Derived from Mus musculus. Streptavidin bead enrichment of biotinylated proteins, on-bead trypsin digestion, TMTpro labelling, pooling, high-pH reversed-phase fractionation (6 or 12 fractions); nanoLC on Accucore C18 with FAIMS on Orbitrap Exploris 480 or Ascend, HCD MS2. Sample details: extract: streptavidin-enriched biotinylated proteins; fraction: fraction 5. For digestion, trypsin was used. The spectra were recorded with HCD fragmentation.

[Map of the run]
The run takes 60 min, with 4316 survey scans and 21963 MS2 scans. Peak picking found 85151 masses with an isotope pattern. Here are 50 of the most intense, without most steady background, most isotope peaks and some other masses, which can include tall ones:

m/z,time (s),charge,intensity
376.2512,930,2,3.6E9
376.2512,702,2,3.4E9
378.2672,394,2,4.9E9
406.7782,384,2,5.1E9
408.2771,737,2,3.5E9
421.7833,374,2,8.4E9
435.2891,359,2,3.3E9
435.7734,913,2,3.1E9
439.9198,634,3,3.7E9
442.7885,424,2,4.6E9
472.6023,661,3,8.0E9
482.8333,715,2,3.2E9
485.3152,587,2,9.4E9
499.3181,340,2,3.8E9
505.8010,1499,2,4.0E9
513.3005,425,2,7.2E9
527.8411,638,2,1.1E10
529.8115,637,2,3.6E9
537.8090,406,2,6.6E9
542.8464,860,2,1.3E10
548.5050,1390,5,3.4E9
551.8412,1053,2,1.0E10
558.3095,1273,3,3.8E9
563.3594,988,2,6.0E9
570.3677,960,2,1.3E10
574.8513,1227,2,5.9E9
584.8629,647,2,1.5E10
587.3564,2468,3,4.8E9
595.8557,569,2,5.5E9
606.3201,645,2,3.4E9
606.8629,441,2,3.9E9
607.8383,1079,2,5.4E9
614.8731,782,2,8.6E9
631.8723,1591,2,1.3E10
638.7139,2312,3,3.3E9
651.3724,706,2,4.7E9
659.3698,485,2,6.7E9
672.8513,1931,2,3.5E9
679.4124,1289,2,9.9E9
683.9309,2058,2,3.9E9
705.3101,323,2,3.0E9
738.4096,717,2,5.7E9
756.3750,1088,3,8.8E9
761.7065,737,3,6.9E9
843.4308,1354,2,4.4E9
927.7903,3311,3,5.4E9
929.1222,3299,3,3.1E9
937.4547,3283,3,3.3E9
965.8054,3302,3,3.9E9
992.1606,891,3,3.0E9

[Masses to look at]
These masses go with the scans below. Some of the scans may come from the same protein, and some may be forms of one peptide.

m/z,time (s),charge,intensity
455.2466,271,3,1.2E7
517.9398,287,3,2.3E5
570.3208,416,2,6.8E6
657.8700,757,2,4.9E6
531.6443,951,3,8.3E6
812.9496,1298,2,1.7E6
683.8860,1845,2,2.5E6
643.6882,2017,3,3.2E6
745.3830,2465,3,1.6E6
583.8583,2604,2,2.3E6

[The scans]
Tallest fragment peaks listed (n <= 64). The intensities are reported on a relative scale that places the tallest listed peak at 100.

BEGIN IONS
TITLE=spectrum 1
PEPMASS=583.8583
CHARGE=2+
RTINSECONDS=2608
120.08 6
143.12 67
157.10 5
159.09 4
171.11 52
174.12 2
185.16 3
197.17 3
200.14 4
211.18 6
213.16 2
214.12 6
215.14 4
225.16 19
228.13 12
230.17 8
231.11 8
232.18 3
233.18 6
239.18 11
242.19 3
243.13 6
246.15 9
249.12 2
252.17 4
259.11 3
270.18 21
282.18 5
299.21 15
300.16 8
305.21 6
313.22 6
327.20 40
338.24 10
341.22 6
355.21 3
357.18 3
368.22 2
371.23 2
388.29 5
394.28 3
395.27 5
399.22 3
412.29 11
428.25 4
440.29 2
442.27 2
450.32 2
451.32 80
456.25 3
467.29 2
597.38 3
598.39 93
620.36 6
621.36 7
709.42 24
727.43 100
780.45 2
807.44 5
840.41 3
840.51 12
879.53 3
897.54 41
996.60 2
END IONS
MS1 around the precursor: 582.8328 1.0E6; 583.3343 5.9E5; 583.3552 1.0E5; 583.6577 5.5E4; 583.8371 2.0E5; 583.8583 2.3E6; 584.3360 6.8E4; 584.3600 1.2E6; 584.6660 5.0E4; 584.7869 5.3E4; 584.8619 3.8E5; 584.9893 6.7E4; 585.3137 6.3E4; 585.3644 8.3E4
Fragment annotation:
| m/z | ion |
|---|---|
| 120.08 | imm(F) |
| 143.12 | a2 |
| 157.10 | int VG |
| 171.11 | b2 |
| 185.16 | int LV-CO |
| 213.16 | int LV |
| 215.14 | int IE-CO |
| 242.19 | a3 |
| 243.13 | int IE |
| 252.17 | b3-H2O |
| 270.18 | b3 |
| 299.21 | a4 |
| 300.16 | int GIE |
| 305.21 | cleaved tag |
| 327.20 | b4 |
| 399.22 | int VGIE |
| 412.29 | a5 |
| 440.29 | b5 |
| 451.32 | y1 |
| 598.39 | y2 |
| 709.42 | y3-H2O |
| 727.43 | y3 |
| 840.51 | y4 |
| 879.53 | y5-H2O |
| 897.54 | y5 |
| 996.60 | y6 |
Proposed sequence: GLVGIEFK[TMTpro] (confidence 0.99)
Protein: Desmoplakin (Dsp, E9Q557)

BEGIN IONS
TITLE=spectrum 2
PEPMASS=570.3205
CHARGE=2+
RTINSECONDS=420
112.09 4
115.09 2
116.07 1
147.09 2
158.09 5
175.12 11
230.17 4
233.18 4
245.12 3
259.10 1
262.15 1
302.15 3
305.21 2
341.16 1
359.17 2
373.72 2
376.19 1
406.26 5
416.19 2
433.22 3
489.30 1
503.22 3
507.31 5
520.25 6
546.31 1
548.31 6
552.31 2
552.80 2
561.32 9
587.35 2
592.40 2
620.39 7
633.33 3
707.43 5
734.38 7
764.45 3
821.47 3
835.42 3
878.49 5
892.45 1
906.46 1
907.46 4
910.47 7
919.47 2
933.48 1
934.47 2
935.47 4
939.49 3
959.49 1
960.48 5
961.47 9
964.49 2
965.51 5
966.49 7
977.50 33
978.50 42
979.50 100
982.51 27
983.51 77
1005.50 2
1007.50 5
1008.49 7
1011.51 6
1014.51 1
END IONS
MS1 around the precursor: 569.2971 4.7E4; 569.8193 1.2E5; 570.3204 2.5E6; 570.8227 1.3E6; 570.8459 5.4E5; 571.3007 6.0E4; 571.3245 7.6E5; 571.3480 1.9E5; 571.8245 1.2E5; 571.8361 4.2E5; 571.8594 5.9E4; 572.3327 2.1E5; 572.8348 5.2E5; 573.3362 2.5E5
Fragment annotation:
| m/z | ion |
|---|---|
| 112.09 | imm(R-NH3) |
| 158.09 | y1-NH3 |
| 175.12 | y1 |
| 245.12 | y2-NH3 |
| 259.10 | int SGGG |
| 262.15 | y2 |
| 302.15 | y3-NH3 |
| 305.21 | cleaved tag |
| 359.17 | y4-NH3 |
| 376.19 | y4 |
| 406.26 | b1 |
| 416.19 | y5-NH3 |
| 433.22 | y5 |
| 489.30 | b2-H2O |
| 503.22 | y6-NH3 |
| 507.31 | b2 |
| 520.25 | y6 |
| 561.32 | prec-H2O++ |
| 592.40 | a3 |
| 620.39 | b3 |
| 633.33 | y7 |
| 707.43 | b4 |
| 734.38 | y8 |
| 764.45 | b5 |
| 821.47 | b6 |
| 878.49 | b7 |
Proposed sequence: [TMTpro]-TTISGGGSR (confidence 0.99)
Protein: Keratin, type II cytoskeletal 1 (KRT1, P04264, Homo sapiens) (or a close relative), a common contaminant

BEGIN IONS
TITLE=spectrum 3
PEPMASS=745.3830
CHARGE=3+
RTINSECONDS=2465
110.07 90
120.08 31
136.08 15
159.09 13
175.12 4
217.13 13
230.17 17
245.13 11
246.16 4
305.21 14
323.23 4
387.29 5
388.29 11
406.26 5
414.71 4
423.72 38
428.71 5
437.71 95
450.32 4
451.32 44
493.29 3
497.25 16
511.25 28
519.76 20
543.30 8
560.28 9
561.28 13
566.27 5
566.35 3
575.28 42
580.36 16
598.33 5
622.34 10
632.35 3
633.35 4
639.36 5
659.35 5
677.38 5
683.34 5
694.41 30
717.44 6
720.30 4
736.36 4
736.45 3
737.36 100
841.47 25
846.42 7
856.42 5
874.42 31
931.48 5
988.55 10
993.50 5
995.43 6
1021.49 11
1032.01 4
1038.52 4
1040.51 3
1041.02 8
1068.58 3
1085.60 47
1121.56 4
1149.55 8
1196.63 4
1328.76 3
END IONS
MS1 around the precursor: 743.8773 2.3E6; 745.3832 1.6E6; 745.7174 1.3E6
Fragment annotation:
| m/z | ion |
|---|---|
| 110.07 | imm(H) |
| 120.08 | imm(F) |
| 217.13 | int PF-CO |
| 245.13 | int PF |
| 305.21 | cleaved tag |
| 406.26 | b1 |
| 428.71 | b5-H2O++ |
| 437.71 | b5++ |
| 451.32 | y1 |
| 493.29 | b2 |
| 511.25 | b6++ |
| 543.30 | y6++ |
| 566.27 | b7-H2O++ |
| 575.28 | b7++ |
| 580.36 | y2 |
| 598.33 | y7-H2O++ |
| 622.34 | b3 |
| 677.38 | y3-NH3 |
| 694.41 | y3 |
| 737.36 | b4 |
| 841.47 | y4 |
| 846.42 | a5 |
| 874.42 | b5 |
| 988.55 | y5 |
| 993.50 | a6 |
| 1021.49 | b6 |
| 1085.60 | y6 |
| 1121.56 | a7 |
| 1149.55 | b7 |
| 1196.63 | y7-NH3 |
Proposed sequence: [TMTpro]-TSEDHFQPFFNEK[TMTpro] (confidence 0.99)
Protein: Prothrombin (F2, P00735, Bos taurus), a common contaminant

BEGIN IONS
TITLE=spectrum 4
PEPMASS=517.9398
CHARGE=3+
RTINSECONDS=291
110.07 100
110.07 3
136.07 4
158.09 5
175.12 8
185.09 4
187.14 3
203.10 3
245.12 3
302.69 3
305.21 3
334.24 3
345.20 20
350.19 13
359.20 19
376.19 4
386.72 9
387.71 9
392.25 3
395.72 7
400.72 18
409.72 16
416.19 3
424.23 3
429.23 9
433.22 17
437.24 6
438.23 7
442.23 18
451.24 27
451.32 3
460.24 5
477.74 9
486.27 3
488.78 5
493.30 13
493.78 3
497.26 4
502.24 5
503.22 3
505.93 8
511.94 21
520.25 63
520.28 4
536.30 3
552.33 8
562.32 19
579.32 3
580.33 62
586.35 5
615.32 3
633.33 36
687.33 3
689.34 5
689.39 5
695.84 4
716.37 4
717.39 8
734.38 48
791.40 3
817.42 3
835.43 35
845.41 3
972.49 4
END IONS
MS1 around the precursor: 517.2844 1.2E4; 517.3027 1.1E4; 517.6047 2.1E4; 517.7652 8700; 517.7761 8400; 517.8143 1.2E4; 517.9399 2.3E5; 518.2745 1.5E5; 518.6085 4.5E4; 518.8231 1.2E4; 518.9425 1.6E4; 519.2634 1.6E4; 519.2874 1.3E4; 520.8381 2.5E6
Against scan 2, this peptide measures about 412.17 Da heavier. Shared peaks include that scan's y1, y4, y5, y6, y7 and y8.
Fragment annotation:
| m/z | ion |
|---|---|
| 110.07 | imm(H) |
| 158.09 | y1-NH3 |
| 175.12 | y1 |
| 185.09 | int TT-H2O |
| 203.10 | int TT |
| 245.12 | y2-NH3 |
| 305.21 | cleaved tag |
| 350.19 | b4-H2O++ |
| 359.20 | b4++ |
| 376.19 | y4 |
| 392.25 | b1 |
| 400.72 | b5-H2O++ |
| 409.72 | b5++ |
| 416.19 | y5-NH3 |
| 433.22 | y5 |
| 451.24 | b6-H2O++ |
| 460.24 | b6++ |
| 477.74 | y10-H2O++ |
| 493.30 | b2 |
| 502.24 | y6-H2O |
| 503.22 | y6-NH3 |
| 511.94 | prec-H2O+++ |
| 520.25 | y6 |
| 552.33 | a3 |
| 562.32 | b3-H2O |
| 580.33 | b3 |
| 615.32 | y7-H2O |
| 633.33 | y7 |
| 689.39 | a4 |
| 716.37 | y8-H2O |
| 717.39 | b4 |
| 734.38 | y8 |
| 817.42 | y9-H2O |
| 835.43 | y9 |
| 972.49 | y10 |
Proposed sequence: [TMTpro]-STSHTTISGGGSR (confidence 0.99)
Protein: Keratin, type II cytoskeletal 1 (KRT1, P04264, Homo sapiens) (or a close relative), a common contaminant

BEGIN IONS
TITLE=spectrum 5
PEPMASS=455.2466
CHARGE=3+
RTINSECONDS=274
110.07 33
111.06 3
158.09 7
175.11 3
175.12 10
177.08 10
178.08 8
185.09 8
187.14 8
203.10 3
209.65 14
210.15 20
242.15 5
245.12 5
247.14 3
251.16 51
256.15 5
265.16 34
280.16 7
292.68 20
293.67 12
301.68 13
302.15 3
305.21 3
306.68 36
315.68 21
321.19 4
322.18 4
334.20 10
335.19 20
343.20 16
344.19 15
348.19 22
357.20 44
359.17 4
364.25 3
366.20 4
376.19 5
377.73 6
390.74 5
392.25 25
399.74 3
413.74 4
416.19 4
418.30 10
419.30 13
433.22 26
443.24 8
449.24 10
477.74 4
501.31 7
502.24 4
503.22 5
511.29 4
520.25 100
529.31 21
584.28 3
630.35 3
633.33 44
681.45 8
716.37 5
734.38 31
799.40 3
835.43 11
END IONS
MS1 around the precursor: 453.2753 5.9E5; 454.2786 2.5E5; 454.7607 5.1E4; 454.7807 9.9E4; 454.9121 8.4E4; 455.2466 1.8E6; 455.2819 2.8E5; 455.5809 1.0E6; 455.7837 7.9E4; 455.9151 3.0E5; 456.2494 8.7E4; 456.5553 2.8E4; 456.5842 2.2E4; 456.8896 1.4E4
Against scan 4, this peptide measures about 188.08 Da lighter. The peaks in common include scan 4's b1, y1, y4, y5, y6, y7, y8 and y9. Shifted by that mass, divided by the ion's charge: that scan's b4 to 529.31 (b2 here), b4++ to 265.16 (b2++ here), b5++ to 315.68 (b3++ here), b6++ to 366.20 (b4++ here).
Fragment annotation:
| m/z | ion |
|---|---|
| 110.07 | imm(H) |
| 158.09 | y1-NH3 |
| 175.11 | int TT-CO |
| 175.12 | y1 |
| 185.09 | int TT-H2O |
| 203.10 | int TT |
| 245.12 | y2-NH3 |
| 256.15 | b2-H2O++ |
| 265.16 | b2++ |
| 302.15 | y3-NH3 |
| 305.21 | cleaved tag |
| 306.68 | b3-H2O++ |
| 315.68 | b3++ |
| 357.20 | b4-H2O++ |
| 359.17 | y4-NH3 |
| 364.25 | a1 |
| 366.20 | b4++ |
| 376.19 | y4 |
| 392.25 | b1 |
| 413.74 | b5-H2O++ |
| 416.19 | y5-NH3 |
| 433.22 | y5 |
| 449.24 | prec-H2O+++ |
| 477.74 | y10-H2O++ |
| 501.31 | a2 |
| 502.24 | y6-H2O |
| 503.22 | y6-NH3 |
| 511.29 | b2-H2O |
| 520.25 | y6 |
| 529.31 | b2 |
| 630.35 | b3 |
| 633.33 | y7 |
| 716.37 | y8-H2O |
| 734.38 | y8 |
| 835.43 | y9 |
Proposed sequence: [TMTpro]-SHTTISGGGSR (confidence 0.99)
Protein: Keratin, type II cytoskeletal 1 (KRT1, P04264, Homo sapiens) (or a close relative), a common contaminant

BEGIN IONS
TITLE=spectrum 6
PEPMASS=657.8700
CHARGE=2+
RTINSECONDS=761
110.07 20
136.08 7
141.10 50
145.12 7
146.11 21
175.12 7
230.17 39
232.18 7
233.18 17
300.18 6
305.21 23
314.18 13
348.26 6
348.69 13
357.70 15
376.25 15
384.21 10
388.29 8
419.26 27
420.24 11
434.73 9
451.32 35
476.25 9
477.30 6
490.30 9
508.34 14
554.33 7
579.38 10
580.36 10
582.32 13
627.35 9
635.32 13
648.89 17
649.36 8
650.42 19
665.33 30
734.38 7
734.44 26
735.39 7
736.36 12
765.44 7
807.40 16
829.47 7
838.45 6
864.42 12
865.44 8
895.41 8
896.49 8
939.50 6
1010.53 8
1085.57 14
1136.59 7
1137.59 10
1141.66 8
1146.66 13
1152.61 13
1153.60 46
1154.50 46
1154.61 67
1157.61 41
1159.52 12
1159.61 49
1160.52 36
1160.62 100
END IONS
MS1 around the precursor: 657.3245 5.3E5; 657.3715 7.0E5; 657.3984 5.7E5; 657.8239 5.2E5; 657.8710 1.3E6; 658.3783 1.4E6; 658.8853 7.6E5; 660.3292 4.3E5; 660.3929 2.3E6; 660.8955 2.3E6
Fragment annotation:
| m/z | ion |
|---|---|
| 305.21 | cleaved tag |
| 348.26 | a1 |
| 376.25 | b1 |
| 434.73 | y5++ |
| 451.32 | y1 |
| 508.34 | y2 |
| 579.38 | y3 |
| 649.36 | prec-NH3++ |
| 736.36 | b4 |
| 807.40 | b5 |
| 864.42 | b6 |
| 939.50 | y6 |
Proposed sequence: [TMTpro]-AAEC[Carbamidomethyl]AGK[TMTpro] (confidence 0.90)
Protein: Sec24 related gene family, member C (S. cerevisiae) (Sec24c, Q8CGF4)

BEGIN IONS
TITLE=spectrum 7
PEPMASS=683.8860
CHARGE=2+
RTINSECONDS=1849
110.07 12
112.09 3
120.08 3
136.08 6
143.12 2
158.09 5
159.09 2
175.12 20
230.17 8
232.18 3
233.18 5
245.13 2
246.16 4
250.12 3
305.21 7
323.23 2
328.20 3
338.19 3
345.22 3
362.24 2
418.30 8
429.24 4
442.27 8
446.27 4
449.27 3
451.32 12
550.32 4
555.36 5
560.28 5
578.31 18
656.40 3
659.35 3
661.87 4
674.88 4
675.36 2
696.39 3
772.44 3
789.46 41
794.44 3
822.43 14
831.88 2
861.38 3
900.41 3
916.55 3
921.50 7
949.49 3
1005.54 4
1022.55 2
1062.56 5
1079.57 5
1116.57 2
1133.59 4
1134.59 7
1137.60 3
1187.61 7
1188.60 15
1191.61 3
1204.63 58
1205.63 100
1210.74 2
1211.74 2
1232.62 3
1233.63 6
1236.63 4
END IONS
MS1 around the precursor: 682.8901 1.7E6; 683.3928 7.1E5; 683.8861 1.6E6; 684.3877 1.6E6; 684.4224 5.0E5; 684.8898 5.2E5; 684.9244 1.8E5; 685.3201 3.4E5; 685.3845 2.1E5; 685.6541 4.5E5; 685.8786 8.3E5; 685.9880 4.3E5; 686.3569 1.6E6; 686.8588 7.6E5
Fragment annotation:
| m/z | ion |
|---|---|
| 112.09 | imm(R-NH3) |
| 120.08 | imm(F) |
| 158.09 | y1-NH3 |
| 175.12 | y1 |
| 305.21 | cleaved tag |
| 328.20 | y3-NH3 |
| 345.22 | y3 |
| 362.24 | b1 |
| 429.24 | y4-NH3 |
| 446.27 | y4 |
| 449.27 | b2 |
| 550.32 | a3 |
| 578.31 | b3 |
| 674.88 | prec-H2O++ |
| 675.36 | b4 |
| 772.44 | y7-NH3 |
| 789.46 | y7 |
| 794.44 | a5 |
| 822.43 | b5 |
| 921.50 | b6 |
| 1005.54 | y9 |
| 1022.55 | b7 |
| 1079.57 | b8 |
Proposed sequence: [TMTpro]-GSEPFVTGIR (confidence 0.99)
Protein: Sec24 related gene family, member C (S. cerevisiae) (Sec24c, Q8CGF4)

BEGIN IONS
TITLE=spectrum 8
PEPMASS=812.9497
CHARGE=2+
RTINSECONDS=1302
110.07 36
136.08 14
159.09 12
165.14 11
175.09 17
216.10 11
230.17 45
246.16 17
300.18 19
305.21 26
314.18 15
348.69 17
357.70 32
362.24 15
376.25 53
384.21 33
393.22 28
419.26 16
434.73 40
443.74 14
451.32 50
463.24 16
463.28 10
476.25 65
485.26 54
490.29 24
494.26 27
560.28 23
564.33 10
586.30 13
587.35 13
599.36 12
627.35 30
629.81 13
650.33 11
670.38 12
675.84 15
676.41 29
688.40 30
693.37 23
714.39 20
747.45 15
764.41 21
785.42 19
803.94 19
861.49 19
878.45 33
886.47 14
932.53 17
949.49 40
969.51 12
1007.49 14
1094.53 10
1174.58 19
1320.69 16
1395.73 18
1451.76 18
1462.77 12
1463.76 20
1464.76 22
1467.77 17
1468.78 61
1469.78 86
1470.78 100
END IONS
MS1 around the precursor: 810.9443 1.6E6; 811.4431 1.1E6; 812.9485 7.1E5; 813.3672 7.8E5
Fragment annotation: -
Proposed sequence: no confident match

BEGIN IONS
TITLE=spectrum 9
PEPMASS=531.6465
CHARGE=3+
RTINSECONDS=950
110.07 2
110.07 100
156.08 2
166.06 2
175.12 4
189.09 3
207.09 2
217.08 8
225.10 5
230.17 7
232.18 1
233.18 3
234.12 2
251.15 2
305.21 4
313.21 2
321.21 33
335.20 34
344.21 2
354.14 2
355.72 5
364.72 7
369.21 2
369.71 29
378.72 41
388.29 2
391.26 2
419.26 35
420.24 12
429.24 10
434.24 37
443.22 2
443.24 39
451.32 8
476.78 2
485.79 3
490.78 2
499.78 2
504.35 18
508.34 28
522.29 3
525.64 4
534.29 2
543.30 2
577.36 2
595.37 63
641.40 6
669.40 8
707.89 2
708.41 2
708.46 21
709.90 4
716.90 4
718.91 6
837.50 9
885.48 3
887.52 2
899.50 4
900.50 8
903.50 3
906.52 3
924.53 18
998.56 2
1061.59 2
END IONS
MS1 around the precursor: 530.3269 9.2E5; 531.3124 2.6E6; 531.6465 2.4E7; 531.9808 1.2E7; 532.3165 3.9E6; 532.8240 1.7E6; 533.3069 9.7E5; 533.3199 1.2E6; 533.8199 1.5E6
Fragment annotation:
| m/z | ion |
|---|---|
| 110.07 | imm(H) |
| 189.09 | int SE-CO |
| 207.09 | int HS-H2O |
| 217.08 | int SE |
| 225.10 | int HS |
| 251.15 | int LH |
| 305.21 | cleaved tag |
| 335.20 | b3++ |
| 354.14 | int HSE |
| 369.71 | b4-H2O++ |
| 378.72 | b4++ |
| 391.26 | a1 |
| 419.26 | b1 |
| 434.24 | b5-H2O++ |
| 443.24 | b5++ |
| 451.32 | y1 |
| 490.78 | b6-H2O++ |
| 499.78 | b6++ |
| 504.35 | a2 |
| 508.34 | y2 |
| 522.29 | y7-H2O++ |
| 525.64 | prec-H2O+++ |
| 534.29 | b7-H2O++ |
| 543.30 | b7++ |
| 577.36 | y3-H2O |
| 595.37 | y3 |
| 641.40 | a3 |
| 669.40 | b3 |
| 708.46 | y4 |
| 837.50 | y5 |
| 885.48 | b5 |
| 906.52 | y6-H2O |
| 924.53 | y6 |
| 998.56 | b6 |
| 1061.59 | y7 |
Proposed sequence: [TMTpro]-NLHSEISGK[TMTpro] (confidence 0.99)
Protein: Desmoplakin (Dsp, E9Q557)

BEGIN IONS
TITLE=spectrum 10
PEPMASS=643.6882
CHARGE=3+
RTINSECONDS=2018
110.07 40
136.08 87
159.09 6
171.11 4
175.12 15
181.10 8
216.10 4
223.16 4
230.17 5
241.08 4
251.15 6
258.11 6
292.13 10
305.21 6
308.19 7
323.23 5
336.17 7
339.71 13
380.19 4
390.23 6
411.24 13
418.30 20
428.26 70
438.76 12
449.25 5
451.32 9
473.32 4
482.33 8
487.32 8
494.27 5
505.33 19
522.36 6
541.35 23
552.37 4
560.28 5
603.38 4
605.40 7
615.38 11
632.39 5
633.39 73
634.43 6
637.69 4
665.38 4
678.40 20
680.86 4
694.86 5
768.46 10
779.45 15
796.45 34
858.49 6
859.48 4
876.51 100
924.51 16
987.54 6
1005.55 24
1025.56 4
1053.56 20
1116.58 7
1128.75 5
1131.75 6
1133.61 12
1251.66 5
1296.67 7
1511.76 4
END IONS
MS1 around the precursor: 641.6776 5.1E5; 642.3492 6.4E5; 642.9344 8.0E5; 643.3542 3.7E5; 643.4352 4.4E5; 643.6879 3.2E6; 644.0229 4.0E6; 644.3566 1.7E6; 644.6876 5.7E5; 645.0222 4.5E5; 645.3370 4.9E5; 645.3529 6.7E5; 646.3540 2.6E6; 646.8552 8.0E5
Fragment annotation:
| m/z | ion |
|---|---|
| 110.07 | imm(H) |
| 136.08 | imm(Y) |
| 175.12 | y1 |
| 216.10 | int SQ |
| 223.16 | int HL-CO |
| 251.15 | int HL |
| 258.11 | int QE |
| 292.13 | int QY |
| 305.21 | cleaved tag |
| 336.17 | int PTH |
| 339.71 | y6++ |
| 390.23 | y7++ |
| 411.24 | y4-NH3 |
| 418.30 | b1 |
| 428.26 | y4 |
| 438.76 | y8++ |
| 449.25 | int PTHL |
| 487.32 | b2-H2O |
| 494.27 | y9-H2O++ |
| 505.33 | b2 |
| 541.35 | y5 |
| 605.40 | a3 |
| 615.38 | b3-H2O |
| 633.39 | b3 |
| 637.69 | prec-H2O+++ |
| 678.40 | y6 |
| 694.86 | b9++ |
| 768.46 | a4 |
| 779.45 | y7 |
| 796.45 | b4 |
| 858.49 | y8-H2O |
| 859.48 | y8-NH3 |
| 876.51 | y8 |
| 924.51 | b5 |
| 987.54 | y9-H2O |
| 1005.55 | y9 |
| 1025.56 | a6 |
| 1053.56 | b6 |
| 1116.58 | y10-NH3 |
| 1133.61 | y10 |
| 1251.66 | b8 |
| 1296.67 | y11 |
| 1511.76 | y13 |
Proposed sequence: [TMTpro]-LSQYQEPTHLPGVR (confidence 0.75)

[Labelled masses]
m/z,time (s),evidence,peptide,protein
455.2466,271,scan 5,[TMTpro]-SHTTISGGGSR,"KRT1 of Homo sapiens (or a close relative), a contaminant"
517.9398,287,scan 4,[TMTpro]-STSHTTISGGGSR,"KRT1 of Homo sapiens (or a close relative), a contaminant"
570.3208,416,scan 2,[TMTpro]-TTISGGGSR,"KRT1 of Homo sapiens (or a close relative), a contaminant"
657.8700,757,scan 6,[TMTpro]-AAEC[Carbamidomethyl]AGK[TMTpro],Sec24c
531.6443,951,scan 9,[TMTpro]-NLHSEISGK[TMTpro],Dsp
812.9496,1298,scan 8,unassigned,-
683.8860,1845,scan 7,[TMTpro]-GSEPFVTGIR,Sec24c
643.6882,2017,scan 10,[TMTpro]-LSQYQEPTHLPGVR (uncertain),-
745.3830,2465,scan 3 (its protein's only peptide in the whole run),[TMTpro]-TSEDHFQPFFNEK[TMTpro],"F2 of Bos taurus, a contaminant (rests on one peptide)"
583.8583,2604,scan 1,GLVGIEFK[TMTpro],Dsp

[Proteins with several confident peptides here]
- Scans 1 and 9: 2 peptides of Desmoplakin (Dsp, E9Q557). These scans cover residues 944-952 and 2331-2338 of its 2883 residues.
- Scans 2, 4 and 5: 3 peptides of Keratin, type II cytoskeletal 1 (KRT1, P04264, Homo sapiens), a common contaminant. These scans cover residues 506-518 of its 644 residues.
- Scans 6 and 7: 2 peptides of Sec24 related gene family, member C (S. cerevisiae) (Sec24c, Q8CGF4). These scans cover residues 343-352 and 634-640 of its 1096 residues.